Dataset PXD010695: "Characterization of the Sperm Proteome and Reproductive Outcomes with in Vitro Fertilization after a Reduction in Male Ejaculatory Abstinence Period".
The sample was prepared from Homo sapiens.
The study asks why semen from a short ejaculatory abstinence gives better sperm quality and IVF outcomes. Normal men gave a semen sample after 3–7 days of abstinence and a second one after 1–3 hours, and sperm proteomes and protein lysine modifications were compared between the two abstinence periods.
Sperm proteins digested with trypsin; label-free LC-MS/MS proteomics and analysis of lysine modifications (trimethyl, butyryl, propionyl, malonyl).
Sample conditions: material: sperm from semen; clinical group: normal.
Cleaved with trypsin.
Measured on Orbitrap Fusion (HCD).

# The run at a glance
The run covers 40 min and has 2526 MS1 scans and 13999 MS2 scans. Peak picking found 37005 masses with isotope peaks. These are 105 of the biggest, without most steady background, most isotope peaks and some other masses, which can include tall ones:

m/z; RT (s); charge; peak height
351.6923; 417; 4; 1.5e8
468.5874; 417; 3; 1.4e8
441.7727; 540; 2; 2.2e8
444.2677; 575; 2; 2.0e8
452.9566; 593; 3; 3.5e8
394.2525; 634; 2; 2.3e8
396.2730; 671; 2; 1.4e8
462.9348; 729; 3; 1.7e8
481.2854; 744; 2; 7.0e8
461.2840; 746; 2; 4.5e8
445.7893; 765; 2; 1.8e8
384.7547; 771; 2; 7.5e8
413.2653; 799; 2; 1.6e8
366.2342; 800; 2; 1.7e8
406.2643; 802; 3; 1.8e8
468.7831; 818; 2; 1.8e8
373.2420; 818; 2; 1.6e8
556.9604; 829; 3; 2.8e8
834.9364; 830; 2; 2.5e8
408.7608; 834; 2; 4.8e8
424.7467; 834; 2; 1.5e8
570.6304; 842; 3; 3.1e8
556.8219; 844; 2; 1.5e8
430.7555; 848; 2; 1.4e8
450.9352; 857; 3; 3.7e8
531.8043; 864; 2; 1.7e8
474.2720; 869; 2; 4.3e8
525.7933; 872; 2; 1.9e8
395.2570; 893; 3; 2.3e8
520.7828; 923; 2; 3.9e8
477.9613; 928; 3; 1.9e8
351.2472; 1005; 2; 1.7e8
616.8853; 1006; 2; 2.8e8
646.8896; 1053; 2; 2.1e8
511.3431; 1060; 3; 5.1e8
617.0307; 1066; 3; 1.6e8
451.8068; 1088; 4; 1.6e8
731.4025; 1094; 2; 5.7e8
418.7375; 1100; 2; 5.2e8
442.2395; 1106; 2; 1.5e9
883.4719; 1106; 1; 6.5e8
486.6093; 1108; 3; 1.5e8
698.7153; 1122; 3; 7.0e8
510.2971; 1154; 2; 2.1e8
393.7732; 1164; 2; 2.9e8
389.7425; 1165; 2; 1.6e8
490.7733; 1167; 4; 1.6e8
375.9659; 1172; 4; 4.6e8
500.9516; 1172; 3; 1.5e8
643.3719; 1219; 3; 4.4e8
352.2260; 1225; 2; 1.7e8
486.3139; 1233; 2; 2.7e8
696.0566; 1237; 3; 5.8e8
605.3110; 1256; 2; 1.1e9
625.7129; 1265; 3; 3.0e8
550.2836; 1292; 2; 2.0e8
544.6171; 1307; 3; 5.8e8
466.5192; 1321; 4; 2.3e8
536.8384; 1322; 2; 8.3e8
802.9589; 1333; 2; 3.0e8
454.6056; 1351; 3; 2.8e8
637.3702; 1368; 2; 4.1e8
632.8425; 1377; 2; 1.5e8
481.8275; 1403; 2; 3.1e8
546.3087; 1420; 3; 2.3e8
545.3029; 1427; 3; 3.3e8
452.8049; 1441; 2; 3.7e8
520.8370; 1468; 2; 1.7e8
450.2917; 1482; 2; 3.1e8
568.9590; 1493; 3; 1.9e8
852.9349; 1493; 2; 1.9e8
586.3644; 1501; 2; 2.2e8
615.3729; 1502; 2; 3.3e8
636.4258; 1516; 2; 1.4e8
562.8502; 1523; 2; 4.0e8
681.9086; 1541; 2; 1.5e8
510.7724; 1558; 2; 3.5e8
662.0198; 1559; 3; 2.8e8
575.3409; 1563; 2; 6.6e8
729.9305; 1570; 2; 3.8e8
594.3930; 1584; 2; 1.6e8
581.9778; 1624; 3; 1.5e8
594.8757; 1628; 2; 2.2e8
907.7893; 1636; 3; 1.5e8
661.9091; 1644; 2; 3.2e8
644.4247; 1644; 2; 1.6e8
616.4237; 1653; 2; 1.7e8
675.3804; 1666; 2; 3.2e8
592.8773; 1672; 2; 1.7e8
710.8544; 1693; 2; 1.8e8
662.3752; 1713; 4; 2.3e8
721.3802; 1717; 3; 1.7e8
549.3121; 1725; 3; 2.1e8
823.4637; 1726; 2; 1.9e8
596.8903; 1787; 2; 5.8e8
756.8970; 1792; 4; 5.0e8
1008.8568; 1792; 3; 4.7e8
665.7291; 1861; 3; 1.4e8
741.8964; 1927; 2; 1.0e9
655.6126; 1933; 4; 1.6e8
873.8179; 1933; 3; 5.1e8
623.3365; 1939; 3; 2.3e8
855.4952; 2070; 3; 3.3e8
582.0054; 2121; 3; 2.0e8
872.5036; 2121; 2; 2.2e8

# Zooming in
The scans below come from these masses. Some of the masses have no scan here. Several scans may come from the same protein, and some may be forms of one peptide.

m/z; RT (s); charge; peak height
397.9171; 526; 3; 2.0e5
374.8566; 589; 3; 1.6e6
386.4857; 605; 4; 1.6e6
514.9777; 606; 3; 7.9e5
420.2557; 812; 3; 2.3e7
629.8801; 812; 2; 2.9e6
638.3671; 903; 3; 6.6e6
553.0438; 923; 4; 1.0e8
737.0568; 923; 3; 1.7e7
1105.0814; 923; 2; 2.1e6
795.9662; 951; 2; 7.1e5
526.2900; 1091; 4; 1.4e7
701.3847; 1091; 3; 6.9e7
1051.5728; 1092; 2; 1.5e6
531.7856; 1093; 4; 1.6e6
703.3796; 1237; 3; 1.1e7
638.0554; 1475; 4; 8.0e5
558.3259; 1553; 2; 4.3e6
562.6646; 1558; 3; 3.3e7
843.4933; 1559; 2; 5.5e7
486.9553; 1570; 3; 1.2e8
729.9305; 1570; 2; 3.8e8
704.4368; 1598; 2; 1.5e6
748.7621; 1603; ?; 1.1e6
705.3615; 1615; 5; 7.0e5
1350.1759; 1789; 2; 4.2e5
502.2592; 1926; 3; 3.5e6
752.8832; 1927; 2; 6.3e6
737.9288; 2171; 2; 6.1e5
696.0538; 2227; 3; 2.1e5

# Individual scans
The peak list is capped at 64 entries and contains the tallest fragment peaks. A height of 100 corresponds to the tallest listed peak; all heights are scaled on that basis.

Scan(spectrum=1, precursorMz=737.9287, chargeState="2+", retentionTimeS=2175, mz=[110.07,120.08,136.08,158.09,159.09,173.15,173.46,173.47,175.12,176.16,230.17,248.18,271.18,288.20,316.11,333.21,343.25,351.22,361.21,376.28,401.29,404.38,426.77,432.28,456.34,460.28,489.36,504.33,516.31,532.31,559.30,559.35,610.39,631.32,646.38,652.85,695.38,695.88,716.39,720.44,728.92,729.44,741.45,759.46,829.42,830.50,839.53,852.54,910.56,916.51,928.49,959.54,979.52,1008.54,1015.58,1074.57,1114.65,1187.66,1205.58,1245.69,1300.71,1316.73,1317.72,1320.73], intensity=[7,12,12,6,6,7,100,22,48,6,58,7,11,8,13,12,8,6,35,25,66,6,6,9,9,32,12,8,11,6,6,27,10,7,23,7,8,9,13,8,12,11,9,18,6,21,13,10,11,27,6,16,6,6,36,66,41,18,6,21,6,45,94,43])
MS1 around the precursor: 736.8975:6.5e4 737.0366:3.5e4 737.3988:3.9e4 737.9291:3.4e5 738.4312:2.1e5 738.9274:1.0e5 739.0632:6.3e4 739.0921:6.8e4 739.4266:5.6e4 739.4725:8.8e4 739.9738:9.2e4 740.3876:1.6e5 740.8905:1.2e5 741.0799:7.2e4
Assignment: [TMT6plex]-MVVSIAEDLLR [0.99]
Protein: HEAT repeat-containing protein 5B (HEATR5B, Q9P2D3)
Annotation:
m/z 401.29: y3
m/z 1074.57: b8
m/z 230.17: whole tag
m/z 175.12: y1
m/z 1114.65: y10
m/z 1015.58: y9
m/z 361.21: b1
m/z 460.28: b2
m/z 559.35: b3
m/z 916.51: y8
m/z 646.38: b4
m/z 830.50: b6
m/z 759.46: b5
m/z 1187.66: b9
m/z 959.54: b7
m/z 716.39: y6
m/z 316.11: AED internal
m/z 728.92: parent-H2O++
m/z 333.21: a1
m/z 271.18: y2-NH3
m/z 516.31: y4
m/z 432.28: a2
m/z 741.45: b5-H2O
m/z 288.20: y2
m/z 158.09: y1-NH3

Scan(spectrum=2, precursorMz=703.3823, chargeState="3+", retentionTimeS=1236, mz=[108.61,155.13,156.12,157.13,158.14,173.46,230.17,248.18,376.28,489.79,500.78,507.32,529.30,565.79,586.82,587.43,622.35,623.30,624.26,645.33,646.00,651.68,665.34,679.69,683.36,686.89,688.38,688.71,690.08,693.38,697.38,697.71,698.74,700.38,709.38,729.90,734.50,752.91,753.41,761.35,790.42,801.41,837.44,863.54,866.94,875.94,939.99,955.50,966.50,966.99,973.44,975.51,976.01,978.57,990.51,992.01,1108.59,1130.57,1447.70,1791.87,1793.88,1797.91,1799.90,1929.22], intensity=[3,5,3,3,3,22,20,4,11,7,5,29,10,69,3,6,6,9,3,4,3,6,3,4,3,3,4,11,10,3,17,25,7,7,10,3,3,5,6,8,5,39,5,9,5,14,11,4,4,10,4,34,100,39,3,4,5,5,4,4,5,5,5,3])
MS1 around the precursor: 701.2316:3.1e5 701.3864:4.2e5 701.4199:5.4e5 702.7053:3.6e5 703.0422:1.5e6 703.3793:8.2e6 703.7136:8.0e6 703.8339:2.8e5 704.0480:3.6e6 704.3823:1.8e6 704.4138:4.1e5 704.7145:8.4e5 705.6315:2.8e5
Assignment: unknown

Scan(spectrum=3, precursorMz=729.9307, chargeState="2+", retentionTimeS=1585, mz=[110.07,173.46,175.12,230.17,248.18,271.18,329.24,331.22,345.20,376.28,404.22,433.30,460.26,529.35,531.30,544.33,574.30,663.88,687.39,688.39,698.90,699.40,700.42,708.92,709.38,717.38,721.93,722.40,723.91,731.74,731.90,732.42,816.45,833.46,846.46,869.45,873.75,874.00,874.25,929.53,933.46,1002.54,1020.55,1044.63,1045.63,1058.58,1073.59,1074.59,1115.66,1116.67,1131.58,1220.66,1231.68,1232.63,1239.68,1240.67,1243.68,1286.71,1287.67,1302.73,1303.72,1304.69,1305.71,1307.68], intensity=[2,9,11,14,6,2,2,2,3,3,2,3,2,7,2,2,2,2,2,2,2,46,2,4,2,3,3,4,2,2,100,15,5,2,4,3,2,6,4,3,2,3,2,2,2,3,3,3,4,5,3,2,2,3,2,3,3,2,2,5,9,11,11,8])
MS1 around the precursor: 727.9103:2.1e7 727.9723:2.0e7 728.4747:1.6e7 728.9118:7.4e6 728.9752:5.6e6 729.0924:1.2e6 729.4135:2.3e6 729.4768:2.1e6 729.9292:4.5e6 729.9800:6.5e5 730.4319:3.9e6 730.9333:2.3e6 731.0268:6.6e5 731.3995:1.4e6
Assignment: [TMT6plex]-DAGTITGLNVLR [0.90]
Protein: Heat shock-related 70 kDa protein 2 (HSPA2, P54652)
Annotation:
m/z 230.17: whole tag
m/z 175.12: y1
m/z 345.20: b1
m/z 574.30: b4
m/z 271.18: y2-NH3
m/z 687.39: b5

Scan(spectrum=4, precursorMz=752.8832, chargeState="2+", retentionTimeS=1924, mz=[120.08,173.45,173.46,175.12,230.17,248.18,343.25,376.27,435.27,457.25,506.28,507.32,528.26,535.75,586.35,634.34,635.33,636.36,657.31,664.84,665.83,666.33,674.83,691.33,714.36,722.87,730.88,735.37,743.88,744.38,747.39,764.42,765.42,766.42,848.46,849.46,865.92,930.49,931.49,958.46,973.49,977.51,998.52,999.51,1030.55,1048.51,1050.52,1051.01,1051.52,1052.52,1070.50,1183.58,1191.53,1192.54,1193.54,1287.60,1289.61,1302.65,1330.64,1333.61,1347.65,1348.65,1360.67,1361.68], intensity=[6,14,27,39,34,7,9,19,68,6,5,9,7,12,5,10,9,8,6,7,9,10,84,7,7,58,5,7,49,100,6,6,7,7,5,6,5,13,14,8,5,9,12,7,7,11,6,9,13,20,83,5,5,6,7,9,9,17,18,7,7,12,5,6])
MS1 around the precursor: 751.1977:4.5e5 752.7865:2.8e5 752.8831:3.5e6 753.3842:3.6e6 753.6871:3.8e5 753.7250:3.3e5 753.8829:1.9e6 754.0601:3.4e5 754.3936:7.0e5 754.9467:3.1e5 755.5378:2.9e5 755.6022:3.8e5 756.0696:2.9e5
Assignment: [TMT6plex]-FEELNADLFR with a sodium ion in place of a proton (+21.982 Da); the site is not settled [0.90]
Protein: Heat shock-related 70 kDa protein 2 (HSPA2, P54652) (or a close relative)
Annotation:
m/z 744.38: parent-NH3++
m/z 1070.50: b7
m/z 435.27: y3
m/z 743.88: parent-H2O++
m/z 175.12: y1
m/z 230.17: whole tag
m/z 1330.64: b9
m/z 1302.65: a9
m/z 977.51: y8
m/z 528.26: b2
m/z 120.08: immonium F
m/z 657.31: b3
m/z 848.46: y7
m/z 1183.58: b8

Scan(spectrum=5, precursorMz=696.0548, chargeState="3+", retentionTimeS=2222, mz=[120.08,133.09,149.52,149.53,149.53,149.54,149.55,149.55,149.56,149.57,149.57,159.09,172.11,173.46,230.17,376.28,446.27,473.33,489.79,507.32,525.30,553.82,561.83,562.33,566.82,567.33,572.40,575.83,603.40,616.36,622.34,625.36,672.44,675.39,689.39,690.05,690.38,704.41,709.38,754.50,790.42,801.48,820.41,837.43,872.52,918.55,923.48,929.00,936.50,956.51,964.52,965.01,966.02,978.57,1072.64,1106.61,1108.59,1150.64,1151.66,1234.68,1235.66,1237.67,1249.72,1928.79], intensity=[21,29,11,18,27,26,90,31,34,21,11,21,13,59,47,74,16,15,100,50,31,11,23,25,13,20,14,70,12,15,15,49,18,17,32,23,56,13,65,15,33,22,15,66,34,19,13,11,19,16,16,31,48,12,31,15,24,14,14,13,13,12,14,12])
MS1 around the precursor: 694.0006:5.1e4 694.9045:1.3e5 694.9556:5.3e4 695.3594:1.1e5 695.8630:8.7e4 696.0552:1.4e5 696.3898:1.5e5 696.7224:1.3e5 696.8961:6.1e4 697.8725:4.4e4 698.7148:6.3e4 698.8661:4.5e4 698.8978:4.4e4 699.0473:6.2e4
Assignment: [TMT6plex]-K[TMT6plex]FEDATVQSDMK[TMT6plex] [0.99]
Protein: Heat shock-related 70 kDa protein 2 (HSPA2, P54652)
Annotation:
m/z 489.79: b4++
m/z 376.28: y1
m/z 575.83: b6++
m/z 837.43: y5
m/z 709.38: y4
m/z 690.38: parent-NH3+++
m/z 507.32: y2
m/z 625.36: b7++
m/z 230.17: whole tag
m/z 790.42: b10++
m/z 689.39: b8++
m/z 525.30: b5++
m/z 1108.59: y8
m/z 690.05: parent-H2O+++
m/z 120.08: immonium F
m/z 936.50: y6
m/z 820.41: y5-NH3
m/z 616.36: b7-H2O++
m/z 622.34: y3
m/z 1151.66: b6 iso1
m/z 1150.64: b6
m/z 1249.72: b7
m/z 566.82: b6-H2O++
m/z 978.57: b4

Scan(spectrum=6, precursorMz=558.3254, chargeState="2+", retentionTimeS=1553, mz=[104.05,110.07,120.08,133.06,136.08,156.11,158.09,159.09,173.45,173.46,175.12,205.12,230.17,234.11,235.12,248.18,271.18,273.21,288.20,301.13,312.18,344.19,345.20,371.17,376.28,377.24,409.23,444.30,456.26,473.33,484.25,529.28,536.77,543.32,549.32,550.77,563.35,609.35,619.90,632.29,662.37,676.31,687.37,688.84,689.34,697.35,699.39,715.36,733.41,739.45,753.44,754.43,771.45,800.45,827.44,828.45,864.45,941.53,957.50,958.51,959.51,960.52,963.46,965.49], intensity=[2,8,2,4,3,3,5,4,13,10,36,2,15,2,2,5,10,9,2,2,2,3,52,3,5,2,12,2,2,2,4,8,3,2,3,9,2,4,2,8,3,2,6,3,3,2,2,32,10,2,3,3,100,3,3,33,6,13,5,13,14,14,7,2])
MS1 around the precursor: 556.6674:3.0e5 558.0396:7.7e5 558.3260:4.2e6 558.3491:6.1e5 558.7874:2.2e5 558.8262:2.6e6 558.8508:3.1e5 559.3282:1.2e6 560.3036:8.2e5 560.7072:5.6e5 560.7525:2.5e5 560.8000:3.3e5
Assignment: unidentified

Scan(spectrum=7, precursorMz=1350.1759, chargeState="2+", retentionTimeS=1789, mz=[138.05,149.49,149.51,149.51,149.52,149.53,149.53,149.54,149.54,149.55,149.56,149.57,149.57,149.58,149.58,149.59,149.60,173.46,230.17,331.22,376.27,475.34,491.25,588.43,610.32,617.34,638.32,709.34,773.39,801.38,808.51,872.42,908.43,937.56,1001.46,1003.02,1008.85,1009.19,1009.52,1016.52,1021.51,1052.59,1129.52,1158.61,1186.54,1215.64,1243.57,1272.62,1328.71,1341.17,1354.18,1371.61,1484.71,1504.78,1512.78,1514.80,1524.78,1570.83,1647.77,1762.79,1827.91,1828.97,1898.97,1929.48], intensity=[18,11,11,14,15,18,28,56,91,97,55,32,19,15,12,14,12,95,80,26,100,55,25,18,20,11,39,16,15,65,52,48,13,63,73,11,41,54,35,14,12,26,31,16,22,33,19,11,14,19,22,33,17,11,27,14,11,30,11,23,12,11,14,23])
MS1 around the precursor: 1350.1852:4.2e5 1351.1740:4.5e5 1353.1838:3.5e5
Assignment: [TMT6plex]-TC[Carbamidomethyl]FYAEQGGQIYDEGYLVK[TMT6plex] [0.99]
Protein: Alanine--tRNA ligase, cytoplasmic (AARS1, P49588)
Annotation:
m/z 376.27: y1
m/z 230.17: whole tag
m/z 1001.46: b6
m/z 801.38: b4
m/z 937.56: y6
m/z 475.34: y2
m/z 808.51: y5
m/z 872.42: b5
m/z 638.32: b3
m/z 1215.64: y8
m/z 1371.61: b10
m/z 1129.52: b7
m/z 1570.83: y12
m/z 331.22: b1
m/z 1052.59: y7
m/z 491.25: b2
m/z 1762.79: b13
m/z 1186.54: b8
m/z 610.32: a3
m/z 1243.57: b9
m/z 1341.17: parent-H2O++
m/z 588.43: y3
m/z 1484.71: b11
m/z 773.39: a4
m/z 1328.71: y9
m/z 1898.97: y15
m/z 1647.77: b12

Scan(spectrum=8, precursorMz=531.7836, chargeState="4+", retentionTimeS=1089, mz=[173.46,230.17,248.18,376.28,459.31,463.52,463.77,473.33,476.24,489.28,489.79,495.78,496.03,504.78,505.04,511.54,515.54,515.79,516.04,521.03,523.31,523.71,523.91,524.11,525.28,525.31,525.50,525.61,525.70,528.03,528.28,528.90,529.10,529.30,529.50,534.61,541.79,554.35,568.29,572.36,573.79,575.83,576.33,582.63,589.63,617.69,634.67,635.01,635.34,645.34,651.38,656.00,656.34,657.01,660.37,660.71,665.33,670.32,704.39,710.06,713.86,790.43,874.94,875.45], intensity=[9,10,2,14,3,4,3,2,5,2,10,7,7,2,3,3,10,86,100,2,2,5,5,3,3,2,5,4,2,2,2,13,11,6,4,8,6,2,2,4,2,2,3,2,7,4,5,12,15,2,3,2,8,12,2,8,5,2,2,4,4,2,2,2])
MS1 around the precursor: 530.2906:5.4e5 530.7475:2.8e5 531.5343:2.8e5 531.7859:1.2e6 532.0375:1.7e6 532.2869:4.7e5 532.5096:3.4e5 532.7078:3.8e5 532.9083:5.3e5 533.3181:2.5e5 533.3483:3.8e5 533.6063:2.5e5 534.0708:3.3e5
Assignment: unidentified

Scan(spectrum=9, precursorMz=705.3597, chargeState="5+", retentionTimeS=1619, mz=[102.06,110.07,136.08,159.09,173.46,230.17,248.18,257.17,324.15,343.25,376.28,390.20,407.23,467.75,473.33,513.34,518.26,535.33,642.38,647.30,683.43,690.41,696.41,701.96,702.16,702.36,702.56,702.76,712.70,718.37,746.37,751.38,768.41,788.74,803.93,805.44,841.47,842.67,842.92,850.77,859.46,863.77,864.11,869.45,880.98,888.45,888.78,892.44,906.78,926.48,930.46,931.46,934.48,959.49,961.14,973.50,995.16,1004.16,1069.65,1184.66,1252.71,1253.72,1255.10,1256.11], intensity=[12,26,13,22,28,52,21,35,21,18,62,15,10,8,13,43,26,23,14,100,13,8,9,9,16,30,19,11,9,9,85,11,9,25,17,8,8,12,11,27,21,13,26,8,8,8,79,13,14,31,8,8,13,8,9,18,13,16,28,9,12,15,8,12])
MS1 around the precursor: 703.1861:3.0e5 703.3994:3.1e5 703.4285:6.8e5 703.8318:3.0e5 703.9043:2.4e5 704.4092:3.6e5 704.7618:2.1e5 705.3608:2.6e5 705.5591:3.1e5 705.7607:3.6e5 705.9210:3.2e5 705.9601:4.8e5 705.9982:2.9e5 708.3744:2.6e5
Assignment: [TMT6plex]-C[Carbamidomethyl]QEVINWLDRNQMAEK[TMT6plex]DEYEHK[TMT6plex] [0.99]
Protein: Heat shock-related 70 kDa protein 2 (HSPA2, P54652)
Annotation:
m/z 647.30: b3
m/z 746.37: b4
m/z 888.78: y17+++
m/z 376.28: y1
m/z 230.17: whole tag
m/z 513.34: y2
m/z 257.17: y2++
m/z 926.48: y18+++
m/z 850.77: y16+++
m/z 518.26: b2
m/z 864.11: b17+++ iso1
m/z 110.07: immonium H
m/z 788.74: y15+++
m/z 159.09: immonium W
m/z 859.46: b5
m/z 973.50: b6
m/z 803.93: y9++
m/z 1004.16: b20+++
m/z 390.20: b1
m/z 906.78: b18+++
m/z 642.38: y3
m/z 934.48: y5
m/z 863.77: b17+++
m/z 136.08: immonium Y
m/z 102.06: immonium E
m/z 961.14: b19+++
m/z 718.37: a4
m/z 712.70: y13+++
m/z 768.41: y8++
m/z 869.45: y10++
m/z 805.44: y4
m/z 467.75: y5++

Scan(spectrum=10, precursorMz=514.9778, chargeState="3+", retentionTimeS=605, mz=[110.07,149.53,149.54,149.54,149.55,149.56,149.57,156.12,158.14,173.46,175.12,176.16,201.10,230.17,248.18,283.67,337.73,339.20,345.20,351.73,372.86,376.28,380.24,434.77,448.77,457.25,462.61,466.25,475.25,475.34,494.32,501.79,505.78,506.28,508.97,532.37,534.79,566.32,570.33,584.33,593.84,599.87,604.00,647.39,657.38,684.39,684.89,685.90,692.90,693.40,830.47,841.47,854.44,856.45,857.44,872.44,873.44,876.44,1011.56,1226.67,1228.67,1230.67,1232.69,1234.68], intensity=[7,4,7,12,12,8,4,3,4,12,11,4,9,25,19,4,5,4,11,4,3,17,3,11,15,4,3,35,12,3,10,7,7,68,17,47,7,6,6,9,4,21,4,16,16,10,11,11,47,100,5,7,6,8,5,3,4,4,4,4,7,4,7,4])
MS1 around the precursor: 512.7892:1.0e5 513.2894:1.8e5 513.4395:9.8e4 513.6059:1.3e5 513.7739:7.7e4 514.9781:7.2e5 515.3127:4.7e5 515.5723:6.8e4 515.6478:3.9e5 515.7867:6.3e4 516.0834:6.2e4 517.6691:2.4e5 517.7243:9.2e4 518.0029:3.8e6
Assignment: [TMT6plex]-DK[TMT6plex]GHDGVK[TMT6plex] [0.99]
Protein: D-beta-hydroxybutyrate dehydrogenase, mitochondrial (BDH1, Q02338)
Annotation:
m/z 506.28: b5++
m/z 532.37: y3
m/z 230.17: whole tag
m/z 599.87: y7++
m/z 376.28: y1
m/z 508.97: parent-H2O+++
m/z 647.39: y4
m/z 448.77: b4++
m/z 345.20: b1
m/z 584.33: b7++
m/z 110.07: immonium H
m/z 534.79: b6++
m/z 841.47: y6
m/z 351.73: b2++
m/z 1011.56: b5
m/z 380.24: b3++
m/z 475.34: y2

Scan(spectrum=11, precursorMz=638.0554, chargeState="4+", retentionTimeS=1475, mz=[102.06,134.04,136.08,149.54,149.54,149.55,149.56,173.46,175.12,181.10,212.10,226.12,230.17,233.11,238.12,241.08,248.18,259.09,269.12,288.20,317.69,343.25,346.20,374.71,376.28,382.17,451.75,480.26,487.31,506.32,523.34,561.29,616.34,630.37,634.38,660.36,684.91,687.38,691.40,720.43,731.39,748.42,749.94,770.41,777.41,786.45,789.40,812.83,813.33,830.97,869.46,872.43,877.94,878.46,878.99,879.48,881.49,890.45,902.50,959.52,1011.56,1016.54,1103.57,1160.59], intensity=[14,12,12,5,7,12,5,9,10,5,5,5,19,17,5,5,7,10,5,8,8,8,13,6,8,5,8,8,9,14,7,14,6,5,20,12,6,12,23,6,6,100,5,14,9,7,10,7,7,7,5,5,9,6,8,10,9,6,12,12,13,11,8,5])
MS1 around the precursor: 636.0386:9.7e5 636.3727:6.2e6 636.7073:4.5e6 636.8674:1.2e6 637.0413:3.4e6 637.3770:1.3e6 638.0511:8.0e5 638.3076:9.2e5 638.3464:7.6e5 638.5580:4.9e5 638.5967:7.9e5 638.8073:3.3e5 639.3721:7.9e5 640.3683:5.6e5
Assignment: [TMT6plex]-LYQGGPGGGSGGGGSGASGGPTIEEVD [0.90]
Protein: Heat shock-related 70 kDa protein 2 (HSPA2, P54652)
Annotation:
m/z 748.42: b5
m/z 691.40: b4
m/z 634.38: b3
m/z 230.17: whole tag
m/z 233.11: y2
m/z 102.06: immonium E
m/z 506.32: b2
m/z 134.04: y1
m/z 959.52: b8
m/z 902.50: b7
m/z 136.08: immonium Y
m/z 1016.54: b9
m/z 1103.57: b10
m/z 343.25: b1
m/z 731.39: b5-NH3
m/z 720.43: a5
m/z 212.10: GGP internal
m/z 269.12: GGPG internal
m/z 1160.59: b11

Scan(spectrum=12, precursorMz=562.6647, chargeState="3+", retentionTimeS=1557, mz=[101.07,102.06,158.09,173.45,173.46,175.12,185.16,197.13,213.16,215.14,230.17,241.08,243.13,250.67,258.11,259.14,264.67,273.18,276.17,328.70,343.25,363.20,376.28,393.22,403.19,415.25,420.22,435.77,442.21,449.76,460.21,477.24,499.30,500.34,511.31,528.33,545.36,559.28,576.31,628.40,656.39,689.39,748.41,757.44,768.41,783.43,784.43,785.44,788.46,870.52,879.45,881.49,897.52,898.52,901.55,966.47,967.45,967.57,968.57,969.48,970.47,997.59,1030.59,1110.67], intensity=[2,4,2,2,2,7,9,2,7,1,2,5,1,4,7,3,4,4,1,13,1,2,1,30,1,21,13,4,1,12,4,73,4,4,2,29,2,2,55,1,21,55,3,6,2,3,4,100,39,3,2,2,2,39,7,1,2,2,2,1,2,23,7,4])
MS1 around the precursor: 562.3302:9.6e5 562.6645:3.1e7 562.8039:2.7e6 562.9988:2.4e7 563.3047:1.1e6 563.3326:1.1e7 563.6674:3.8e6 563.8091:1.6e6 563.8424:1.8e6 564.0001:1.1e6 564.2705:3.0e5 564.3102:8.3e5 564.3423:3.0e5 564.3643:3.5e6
Assignment: [TMT6plex]-GQIQEIVLVGGSTR [0.99]
Protein: Heat shock-related 70 kDa protein 2 (HSPA2, P54652)
Annotation:
m/z 785.44: b5
m/z 477.24: y5
m/z 576.31: y6
m/z 689.39: y7
m/z 898.52: b6
m/z 788.46: y8
m/z 528.33: b3
m/z 997.59: b7
m/z 656.39: b4
m/z 415.25: b2
m/z 420.22: y4
m/z 185.16: IV-CO internal
m/z 1030.59: y10
m/z 901.55: y9
m/z 258.11: QE internal
m/z 175.12: y1
m/z 213.16: IV internal
m/z 757.44: a5
m/z 1110.67: b8
m/z 460.21: y5-NH3
m/z 500.34: a3
m/z 102.06: immonium E
m/z 870.52: a6
m/z 259.14: y2-NH3
m/z 101.07: immonium Q
m/z 230.17: whole tag
m/z 768.41: b5-NH3
m/z 158.09: y1-NH3
m/z 881.49: b6-NH3
m/z 559.28: y6-NH3
m/z 363.20: y3
m/z 511.31: b3-NH3
m/z 243.13: EI internal
m/z 215.14: EI-CO internal
m/z 628.40: a4
m/z 276.17: y2
m/z 403.19: y4-NH3

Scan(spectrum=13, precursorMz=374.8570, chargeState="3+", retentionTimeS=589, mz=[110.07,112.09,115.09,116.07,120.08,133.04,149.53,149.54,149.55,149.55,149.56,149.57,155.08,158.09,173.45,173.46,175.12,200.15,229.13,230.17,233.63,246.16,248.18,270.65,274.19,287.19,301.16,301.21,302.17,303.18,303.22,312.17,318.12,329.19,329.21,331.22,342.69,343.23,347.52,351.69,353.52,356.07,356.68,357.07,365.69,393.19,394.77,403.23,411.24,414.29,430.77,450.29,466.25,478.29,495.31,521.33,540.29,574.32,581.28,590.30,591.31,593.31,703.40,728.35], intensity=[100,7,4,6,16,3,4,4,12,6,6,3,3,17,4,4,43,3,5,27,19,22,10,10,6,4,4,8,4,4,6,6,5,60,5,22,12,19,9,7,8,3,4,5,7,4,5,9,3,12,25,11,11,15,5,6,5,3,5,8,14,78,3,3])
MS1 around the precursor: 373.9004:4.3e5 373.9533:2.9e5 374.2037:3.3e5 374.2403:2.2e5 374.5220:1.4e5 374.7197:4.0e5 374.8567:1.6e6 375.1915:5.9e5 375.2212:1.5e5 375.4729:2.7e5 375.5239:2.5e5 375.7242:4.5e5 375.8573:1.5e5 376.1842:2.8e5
Assignment: [TMT6plex]-TFDHM[Oxidation]AR [0.99]
Protein: NudC domain-containing protein 3 (NUDCD3, Q8IVD9)
Annotation:
m/z 110.07: immonium H
m/z 593.31: b3
m/z 329.19: y3-CH4SO
m/z 175.12: y1
m/z 230.17: whole tag
m/z 331.22: b1
m/z 246.16: y2
m/z 158.09: y1-NH3
m/z 120.08: immonium F
m/z 478.29: b2
m/z 450.29: a2
m/z 466.25: y4-CH4SO
m/z 353.52: parent-CH4SO+++
m/z 112.09: immonium R-NH3
m/z 365.69: b4++
m/z 303.22: a1
m/z 581.28: y5-CH4SO
m/z 229.13: y2-NH3
m/z 356.68: b4-H2O++
m/z 393.19: y3
m/z 728.35: y6-CH4SO

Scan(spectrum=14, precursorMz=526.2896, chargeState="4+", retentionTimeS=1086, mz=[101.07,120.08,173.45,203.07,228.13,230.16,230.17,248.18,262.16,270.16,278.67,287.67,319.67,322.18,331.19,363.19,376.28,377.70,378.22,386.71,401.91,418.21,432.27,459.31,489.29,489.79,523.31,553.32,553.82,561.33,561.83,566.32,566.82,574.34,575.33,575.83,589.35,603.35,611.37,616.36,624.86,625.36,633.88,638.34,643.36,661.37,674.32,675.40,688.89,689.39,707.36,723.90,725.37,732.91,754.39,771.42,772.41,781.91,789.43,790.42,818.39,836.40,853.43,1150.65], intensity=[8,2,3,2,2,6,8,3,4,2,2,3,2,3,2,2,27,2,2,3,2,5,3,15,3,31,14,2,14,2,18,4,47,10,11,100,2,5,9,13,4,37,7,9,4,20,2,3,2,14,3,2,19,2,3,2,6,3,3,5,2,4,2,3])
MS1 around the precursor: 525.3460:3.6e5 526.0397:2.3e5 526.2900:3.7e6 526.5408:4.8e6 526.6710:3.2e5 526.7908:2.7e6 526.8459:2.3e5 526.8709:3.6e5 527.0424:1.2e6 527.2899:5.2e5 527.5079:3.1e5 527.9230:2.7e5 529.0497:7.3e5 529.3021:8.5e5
Relative to scan 5, this peptide measures about 15.99 Da heavier. Recurring here: that scan's b4++, b6, b6++, b7++, b8++, b10++ and y1. Moved by the same mass: scan 5's y2 to 523.31, y3 to 638.34, y4 to 725.37, y5 to 853.43.
Assignment: [TMT6plex]-K[TMT6plex]FEDATVQSDM[Oxidation]K[TMT6plex] [0.99]
Protein: Heat shock-related 70 kDa protein 2 (HSPA2, P54652)
Annotation:
m/z 575.83: b6++
m/z 566.82: b6-H2O++
m/z 625.36: b7++
m/z 489.79: b4++
m/z 376.28: y1
m/z 661.37: y4-CH4SO
m/z 725.37: y4
m/z 459.31: y2-CH4SO
m/z 689.39: b8++
m/z 523.31: y2
m/z 616.36: b7-H2O++
m/z 574.34: y3-CH4SO
m/z 638.34: y3
m/z 230.17: whole tag
m/z 101.07: immonium Q
m/z 230.16: y2-CH4SO++
m/z 790.42: b10++
m/z 418.21: y5-H2O++
m/z 262.16: y2++
m/z 836.40: y5-NH3
m/z 1150.65: b6
m/z 707.36: y4-H2O
m/z 287.67: y3-CH4SO++
m/z 789.43: y5-CH4SO
m/z 781.91: b10-NH3++
m/z 432.27: b3++
m/z 228.13: VQ internal
m/z 331.19: y4-CH4SO++
m/z 120.08: immonium F
m/z 853.43: y5
m/z 319.67: y3++
m/z 732.91: b9++
m/z 363.19: y4++
m/z 723.90: b9-H2O++
m/z 203.07: SD internal

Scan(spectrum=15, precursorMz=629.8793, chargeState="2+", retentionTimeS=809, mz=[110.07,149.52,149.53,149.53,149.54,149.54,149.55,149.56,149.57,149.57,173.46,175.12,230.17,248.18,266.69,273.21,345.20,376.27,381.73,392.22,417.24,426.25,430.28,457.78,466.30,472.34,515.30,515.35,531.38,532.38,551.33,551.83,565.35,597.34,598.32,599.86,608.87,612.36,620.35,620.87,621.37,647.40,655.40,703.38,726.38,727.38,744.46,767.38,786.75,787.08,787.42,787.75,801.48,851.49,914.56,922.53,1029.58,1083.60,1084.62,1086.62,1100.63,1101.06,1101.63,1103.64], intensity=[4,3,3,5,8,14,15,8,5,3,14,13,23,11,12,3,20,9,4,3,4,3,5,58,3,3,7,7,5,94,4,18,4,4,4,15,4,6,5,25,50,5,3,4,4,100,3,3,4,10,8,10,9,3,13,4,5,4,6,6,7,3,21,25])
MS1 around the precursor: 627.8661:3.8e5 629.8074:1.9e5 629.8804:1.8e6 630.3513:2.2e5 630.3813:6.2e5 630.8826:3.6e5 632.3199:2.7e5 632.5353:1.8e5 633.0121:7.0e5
Assignment: [TMT6plex]-DIGPN[Deamidated]K[TMT6plex]R [0.99]
Protein: Heat shock-related 70 kDa protein 2 (HSPA2, P54652)
Annotation:
m/z 727.38: b5
m/z 532.38: y2
m/z 457.78: y6++
m/z 621.37: parent-NH3++
m/z 620.87: parent-H2O++
m/z 230.17: whole tag
m/z 345.20: b1
m/z 914.56: y6
m/z 175.12: y1
m/z 801.48: y5
m/z 515.35: y2-NH3
m/z 515.30: b3
m/z 1084.62: b6
m/z 612.36: b4
m/z 647.40: y3
m/z 430.28: a2
m/z 744.46: y4

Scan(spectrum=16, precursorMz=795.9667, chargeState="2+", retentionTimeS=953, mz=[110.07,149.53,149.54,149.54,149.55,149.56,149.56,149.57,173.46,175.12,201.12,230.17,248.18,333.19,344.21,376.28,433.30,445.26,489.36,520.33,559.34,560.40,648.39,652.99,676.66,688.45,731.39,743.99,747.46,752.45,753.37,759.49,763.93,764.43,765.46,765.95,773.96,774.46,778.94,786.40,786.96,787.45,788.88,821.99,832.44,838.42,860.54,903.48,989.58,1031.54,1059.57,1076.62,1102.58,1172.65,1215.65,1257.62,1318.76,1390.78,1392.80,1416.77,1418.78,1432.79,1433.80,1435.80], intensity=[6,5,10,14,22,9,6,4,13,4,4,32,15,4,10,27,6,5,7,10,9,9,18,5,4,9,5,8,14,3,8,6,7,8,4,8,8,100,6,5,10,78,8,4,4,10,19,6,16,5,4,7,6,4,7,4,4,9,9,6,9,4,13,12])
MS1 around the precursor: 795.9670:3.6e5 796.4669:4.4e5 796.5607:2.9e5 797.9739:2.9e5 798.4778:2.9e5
Assignment: [TMT6plex]-NTR[Deamidated]ETAQAIK[TMT6plex] [0.90]
Protein: Large ribosomal subunit protein uL22 (RPL17, P18621)
Annotation:
m/z 787.45: parent-NH3++
m/z 230.17: whole tag
m/z 376.28: y1
m/z 860.54: y6
m/z 989.58: y7
m/z 344.21: b1
m/z 786.96: parent-H2O++
m/z 560.40: y3
m/z 688.45: y4
m/z 489.36: y2
m/z 1215.65: b9
m/z 903.48: b6
m/z 1102.58: b8
m/z 759.49: y5
m/z 445.26: b2
m/z 731.39: b4
m/z 1031.54: b7
m/z 832.44: b5

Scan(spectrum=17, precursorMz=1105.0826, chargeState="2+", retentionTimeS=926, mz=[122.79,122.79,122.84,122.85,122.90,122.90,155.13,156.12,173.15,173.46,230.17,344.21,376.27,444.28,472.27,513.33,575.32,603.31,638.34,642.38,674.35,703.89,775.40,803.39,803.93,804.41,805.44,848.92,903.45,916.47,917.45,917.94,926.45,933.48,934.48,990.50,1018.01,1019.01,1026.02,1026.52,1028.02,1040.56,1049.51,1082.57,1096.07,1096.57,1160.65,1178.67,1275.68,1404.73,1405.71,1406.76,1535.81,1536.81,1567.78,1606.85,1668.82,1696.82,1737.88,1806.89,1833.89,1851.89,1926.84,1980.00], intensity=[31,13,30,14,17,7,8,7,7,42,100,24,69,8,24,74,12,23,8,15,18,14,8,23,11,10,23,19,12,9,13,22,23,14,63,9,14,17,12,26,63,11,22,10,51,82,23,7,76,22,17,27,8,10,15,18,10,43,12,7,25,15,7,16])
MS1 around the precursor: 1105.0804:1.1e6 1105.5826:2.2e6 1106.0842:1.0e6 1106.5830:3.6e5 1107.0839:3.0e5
Compared with scan 9, the neutral mass is about 1313.61 Da lighter. Recurring here: that scan's y1, y2, y3, y4, y5 and y9++.
Assignment: [TMT6plex]-NQMAEK[TMT6plex]DEYEHK[TMT6plex] [0.99]
Protein: Heat shock-related 70 kDa protein 2 (HSPA2, P54652)
Annotation:
m/z 230.17: whole tag
m/z 1096.57: parent-NH3++
m/z 1275.68: b7
m/z 513.33: y2
m/z 376.27: y1
m/z 934.48: y5
m/z 1096.07: parent-H2O++
m/z 1696.82: b10
m/z 1406.76: y7
m/z 1833.89: b11
m/z 472.27: b2
m/z 344.21: b1
m/z 803.39: b5
m/z 1160.65: b6
m/z 603.31: b3
m/z 805.44: y4
m/z 1404.73: b8
m/z 1049.51: y6
m/z 848.92: b10++
m/z 674.35: b4
m/z 1606.85: y9
m/z 1567.78: b9
m/z 642.38: y3
m/z 703.89: y7++
m/z 933.48: y11++
m/z 917.45: b11++
m/z 575.32: a3
m/z 1737.88: y10
m/z 803.93: y9++
m/z 1536.81: y8 iso1
m/z 1668.82: a10
m/z 916.47: y5-H2O
m/z 1535.81: y8
m/z 444.28: a2
m/z 775.40: a5
m/z 638.34: b7++

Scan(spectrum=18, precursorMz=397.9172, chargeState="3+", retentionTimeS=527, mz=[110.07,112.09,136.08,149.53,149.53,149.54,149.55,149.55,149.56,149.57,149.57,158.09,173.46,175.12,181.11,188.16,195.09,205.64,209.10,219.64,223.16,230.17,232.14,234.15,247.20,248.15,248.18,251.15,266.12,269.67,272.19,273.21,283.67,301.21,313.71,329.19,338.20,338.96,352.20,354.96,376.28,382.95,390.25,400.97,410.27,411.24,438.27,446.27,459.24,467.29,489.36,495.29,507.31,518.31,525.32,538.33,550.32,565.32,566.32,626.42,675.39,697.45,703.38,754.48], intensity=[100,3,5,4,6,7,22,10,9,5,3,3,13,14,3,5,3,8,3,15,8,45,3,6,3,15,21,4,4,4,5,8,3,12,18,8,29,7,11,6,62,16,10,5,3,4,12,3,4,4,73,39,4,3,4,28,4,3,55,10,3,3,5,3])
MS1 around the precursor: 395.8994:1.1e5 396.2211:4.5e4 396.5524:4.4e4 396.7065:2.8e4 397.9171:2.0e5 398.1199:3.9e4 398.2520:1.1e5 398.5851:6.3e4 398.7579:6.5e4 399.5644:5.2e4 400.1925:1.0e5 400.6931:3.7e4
Assignment: [TMT6plex]-AHGAHLK[TMT6plex] [0.99]
Protein: HEAT repeat-containing protein 5B (HEATR5B, Q9P2D3)
Annotation:
m/z 110.07: immonium H
m/z 489.36: y2
m/z 376.28: y1
m/z 566.32: b4
m/z 230.17: whole tag
m/z 495.29: b3
m/z 538.33: a4
m/z 313.71: y3++
m/z 248.15: b3++
m/z 219.64: b2++
m/z 301.21: b1
m/z 438.27: b2
m/z 352.20: b5++
m/z 626.42: y3
m/z 223.16: HL-CO internal
m/z 273.21: a1
m/z 703.38: b5
m/z 266.12: HGA internal
m/z 251.15: HL internal
m/z 467.29: a3
m/z 410.27: a2
m/z 209.10: AH internal
m/z 181.11: AH-CO internal
m/z 195.09: HG internal
m/z 283.67: b4++
m/z 446.27: y6++
m/z 754.48: y5
m/z 675.39: a5
m/z 697.45: y4

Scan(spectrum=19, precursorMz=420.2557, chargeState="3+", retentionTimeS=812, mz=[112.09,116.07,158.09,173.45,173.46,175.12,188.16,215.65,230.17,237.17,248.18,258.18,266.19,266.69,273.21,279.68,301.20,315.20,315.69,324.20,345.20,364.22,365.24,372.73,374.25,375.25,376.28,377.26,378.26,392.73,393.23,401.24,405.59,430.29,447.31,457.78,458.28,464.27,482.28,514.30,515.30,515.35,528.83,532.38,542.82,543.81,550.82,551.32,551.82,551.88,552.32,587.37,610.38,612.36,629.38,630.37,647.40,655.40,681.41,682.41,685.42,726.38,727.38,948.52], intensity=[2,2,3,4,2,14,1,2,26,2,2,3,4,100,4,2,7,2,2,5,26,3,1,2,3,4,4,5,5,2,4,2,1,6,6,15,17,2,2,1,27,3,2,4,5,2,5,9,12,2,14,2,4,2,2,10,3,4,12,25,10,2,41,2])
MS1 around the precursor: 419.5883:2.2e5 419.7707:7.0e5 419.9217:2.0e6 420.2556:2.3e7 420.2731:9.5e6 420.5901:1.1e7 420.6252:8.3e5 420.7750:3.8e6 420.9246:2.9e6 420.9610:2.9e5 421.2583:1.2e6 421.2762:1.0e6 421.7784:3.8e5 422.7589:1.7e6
The same neutral mass as scan 15, at another charge and at about the same time. Recurring here: scan 15's b1, b3, b4, b5, y1, y2, y3 and y6++.
Assignment: [TMT6plex]-DIGPN[Deamidated]K[TMT6plex]R [0.99]
Protein: Heat shock-related 70 kDa protein 2 (HSPA2, P54652)
Annotation:
m/z 266.69: y2++
m/z 727.38: b5
m/z 515.30: b3
m/z 230.17: whole tag
m/z 345.20: b1
m/z 458.28: b2
m/z 457.78: y6++
m/z 175.12: y1
m/z 630.37: y3-NH3
m/z 430.29: a2
m/z 542.82: b6++
m/z 324.20: y3++
m/z 532.38: y2
m/z 515.35: y2-NH3
m/z 364.22: y4-NH3++
m/z 647.40: y3
m/z 258.18: y2-NH3++
m/z 158.09: y1-NH3
m/z 401.24: y5++
m/z 612.36: b4
m/z 112.09: immonium R-NH3
m/z 392.73: y5-NH3++
m/z 315.69: y3-NH3++
m/z 372.73: y4++

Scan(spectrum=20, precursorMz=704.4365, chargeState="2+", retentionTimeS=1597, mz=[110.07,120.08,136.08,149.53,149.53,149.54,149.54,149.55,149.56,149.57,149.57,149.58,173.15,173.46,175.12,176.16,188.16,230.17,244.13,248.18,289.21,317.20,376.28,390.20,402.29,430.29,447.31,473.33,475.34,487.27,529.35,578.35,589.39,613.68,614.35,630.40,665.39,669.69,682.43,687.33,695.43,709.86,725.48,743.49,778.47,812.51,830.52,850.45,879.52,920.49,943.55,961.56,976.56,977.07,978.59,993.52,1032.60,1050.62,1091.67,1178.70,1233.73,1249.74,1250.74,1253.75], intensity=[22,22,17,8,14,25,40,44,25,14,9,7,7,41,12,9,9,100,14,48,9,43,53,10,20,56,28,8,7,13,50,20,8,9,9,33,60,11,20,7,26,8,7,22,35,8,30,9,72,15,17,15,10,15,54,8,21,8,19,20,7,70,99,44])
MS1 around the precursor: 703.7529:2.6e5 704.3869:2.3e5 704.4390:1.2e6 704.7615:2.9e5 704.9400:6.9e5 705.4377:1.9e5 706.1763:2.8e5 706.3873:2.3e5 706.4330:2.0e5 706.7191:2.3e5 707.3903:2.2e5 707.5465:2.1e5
Assignment: [TMT6plex]-SIVTLSMAK[TMT6plex] [0.99]
Protein: HEAT repeat-containing protein 5B (HEATR5B, Q9P2D3)
Annotation:
m/z 230.17: whole tag
m/z 879.52: y6
m/z 665.39: y4
m/z 430.29: b2
m/z 978.59: y7
m/z 376.28: y1
m/z 529.35: b3
m/z 317.20: b1
m/z 778.47: y5
m/z 630.40: b4
m/z 830.52: b6
m/z 447.31: y2
m/z 695.43: parent-H2O++
m/z 743.49: b5
m/z 1032.60: b8
m/z 402.29: a2
m/z 578.35: y3
m/z 1091.67: y8
m/z 943.55: b7-H2O
m/z 961.56: b7
m/z 289.21: a1
m/z 812.51: b6-H2O
m/z 725.48: b5-H2O

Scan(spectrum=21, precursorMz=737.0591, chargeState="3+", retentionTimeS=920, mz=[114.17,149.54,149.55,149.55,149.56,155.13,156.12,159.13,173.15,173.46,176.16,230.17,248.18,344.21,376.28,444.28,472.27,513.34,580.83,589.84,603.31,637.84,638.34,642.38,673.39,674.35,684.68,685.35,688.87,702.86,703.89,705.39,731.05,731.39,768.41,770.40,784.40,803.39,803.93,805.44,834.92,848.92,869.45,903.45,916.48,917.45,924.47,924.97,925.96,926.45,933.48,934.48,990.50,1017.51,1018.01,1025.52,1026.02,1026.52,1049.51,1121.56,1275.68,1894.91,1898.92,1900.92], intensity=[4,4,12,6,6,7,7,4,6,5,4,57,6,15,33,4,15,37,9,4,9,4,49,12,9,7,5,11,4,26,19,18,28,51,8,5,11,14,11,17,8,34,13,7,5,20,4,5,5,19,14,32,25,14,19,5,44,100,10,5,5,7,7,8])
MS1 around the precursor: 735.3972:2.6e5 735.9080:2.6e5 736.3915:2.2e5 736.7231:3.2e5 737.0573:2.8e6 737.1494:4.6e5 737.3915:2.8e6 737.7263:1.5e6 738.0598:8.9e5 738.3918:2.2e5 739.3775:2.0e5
The same neutral mass as scan 17, at another charge and at about the same time. The peaks in common include scan 17's y2, y3, y4, y5, y6, y7++, y9++ and y11++.
Assignment: [TMT6plex]-NQMAEK[TMT6plex]DEYEHK[TMT6plex] [0.99]
Protein: Heat shock-related 70 kDa protein 2 (HSPA2, P54652)
Annotation:
m/z 230.17: whole tag
m/z 731.39: parent-NH3+++
m/z 638.34: b7++
m/z 513.34: y2
m/z 848.92: b10++
m/z 376.28: y1
m/z 934.48: y5
m/z 731.05: parent-H2O+++
m/z 702.86: b8++
m/z 917.45: b11++
m/z 703.89: y7++
m/z 805.44: y4
m/z 472.27: b2
m/z 344.21: b1
m/z 803.39: b5
m/z 933.48: y11++
m/z 869.45: y10++
m/z 642.38: y3
m/z 784.40: b9++
m/z 803.93: y9++
m/z 1049.51: y6
m/z 580.83: b6++
m/z 603.31: b3
m/z 768.41: y8++
m/z 674.35: b4
m/z 1275.68: b7
m/z 924.97: y11-NH3++
m/z 916.48: y5-H2O
m/z 444.28: a2
m/z 924.47: y11-H2O++

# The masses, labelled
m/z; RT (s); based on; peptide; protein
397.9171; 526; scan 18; [TMT6plex]-AHGAHLK[TMT6plex]; HEATR5B
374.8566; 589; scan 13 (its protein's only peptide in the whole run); [TMT6plex]-TFDHM[Oxidation]AR; NUDCD3 (rests on one peptide)
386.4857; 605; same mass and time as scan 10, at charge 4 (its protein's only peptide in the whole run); [TMT6plex]-DK[TMT6plex]GHDGVK[TMT6plex]; BDH1 (rests on one peptide)
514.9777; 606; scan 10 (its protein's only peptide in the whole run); [TMT6plex]-DK[TMT6plex]GHDGVK[TMT6plex]; BDH1 (rests on one peptide)
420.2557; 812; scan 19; [TMT6plex]-DIGPN[Deamidated]K[TMT6plex]R; HSPA2
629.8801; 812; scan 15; [TMT6plex]-DIGPN[Deamidated]K[TMT6plex]R; HSPA2
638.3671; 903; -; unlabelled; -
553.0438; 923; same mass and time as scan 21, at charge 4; [TMT6plex]-NQMAEK[TMT6plex]DEYEHK[TMT6plex]; HSPA2
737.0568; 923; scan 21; [TMT6plex]-NQMAEK[TMT6plex]DEYEHK[TMT6plex]; HSPA2
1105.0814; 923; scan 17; [TMT6plex]-NQMAEK[TMT6plex]DEYEHK[TMT6plex]; HSPA2
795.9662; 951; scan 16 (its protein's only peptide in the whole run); [TMT6plex]-NTR[Deamidated]ETAQAIK[TMT6plex]; RPL17 (rests on one peptide)
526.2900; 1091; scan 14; [TMT6plex]-K[TMT6plex]FEDATVQSDM[Oxidation]K[TMT6plex]; HSPA2
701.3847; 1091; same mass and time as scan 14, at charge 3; [TMT6plex]-K[TMT6plex]FEDATVQSDM[Oxidation]K[TMT6plex]; HSPA2
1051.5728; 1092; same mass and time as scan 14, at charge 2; [TMT6plex]-K[TMT6plex]FEDATVQSDM[Oxidation]K[TMT6plex]; HSPA2
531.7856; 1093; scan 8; unlabelled; -
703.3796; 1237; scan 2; unlabelled; -
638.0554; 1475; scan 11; [TMT6plex]-LYQGGPGGGSGGGGSGASGGPTIEEVD; HSPA2
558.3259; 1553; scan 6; unlabelled; -
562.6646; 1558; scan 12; [TMT6plex]-GQIQEIVLVGGSTR; HSPA2
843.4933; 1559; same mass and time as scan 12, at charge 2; [TMT6plex]-GQIQEIVLVGGSTR; HSPA2
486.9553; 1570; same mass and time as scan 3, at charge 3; [TMT6plex]-DAGTITGLNVLR; HSPA2
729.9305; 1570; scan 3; [TMT6plex]-DAGTITGLNVLR; HSPA2
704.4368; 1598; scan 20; [TMT6plex]-SIVTLSMAK[TMT6plex]; HEATR5B
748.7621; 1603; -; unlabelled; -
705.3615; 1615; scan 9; [TMT6plex]-C[Carbamidomethyl]QEVINWLDRNQMAEK[TMT6plex]DEYEHK[TMT6plex]; HSPA2
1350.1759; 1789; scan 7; [TMT6plex]-TC[Carbamidomethyl]FYAEQGGQIYDEGYLVK[TMT6plex]; AARS1
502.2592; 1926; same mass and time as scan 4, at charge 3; [TMT6plex]-FEELNADLFR, carrying a sodium ion in place of a proton (+21.982 Da) at an undetermined site; HSPA2 (or a close relative)
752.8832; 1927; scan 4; [TMT6plex]-FEELNADLFR and a sodium ion in place of a proton (+21.982 Da), position not fixed by the fragments; HSPA2 (or a close relative)
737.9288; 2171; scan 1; [TMT6plex]-MVVSIAEDLLR; HEATR5B
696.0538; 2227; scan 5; [TMT6plex]-K[TMT6plex]FEDATVQSDMK[TMT6plex]; HSPA2

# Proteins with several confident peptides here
- Scans 1, 18 and 20: 3 peptides of HEAT repeat-containing protein 5B (HEATR5B, Q9P2D3). These scans cover residues 529-539, 657-663 and 1814-1822 of its 2071 residues.
- Scans 3, 4, 5, 9, 11, 12, 14, 15, 17, 19 and 21: 8 peptides of Heat shock-related 70 kDa protein 2 (HSPA2, P54652). These scans cover residues 78-89, 161-172, 255-261, 305-314, 332-345, 577-598 and 613-639 of its 639 residues. 1 of the peptides could also come from a close relative.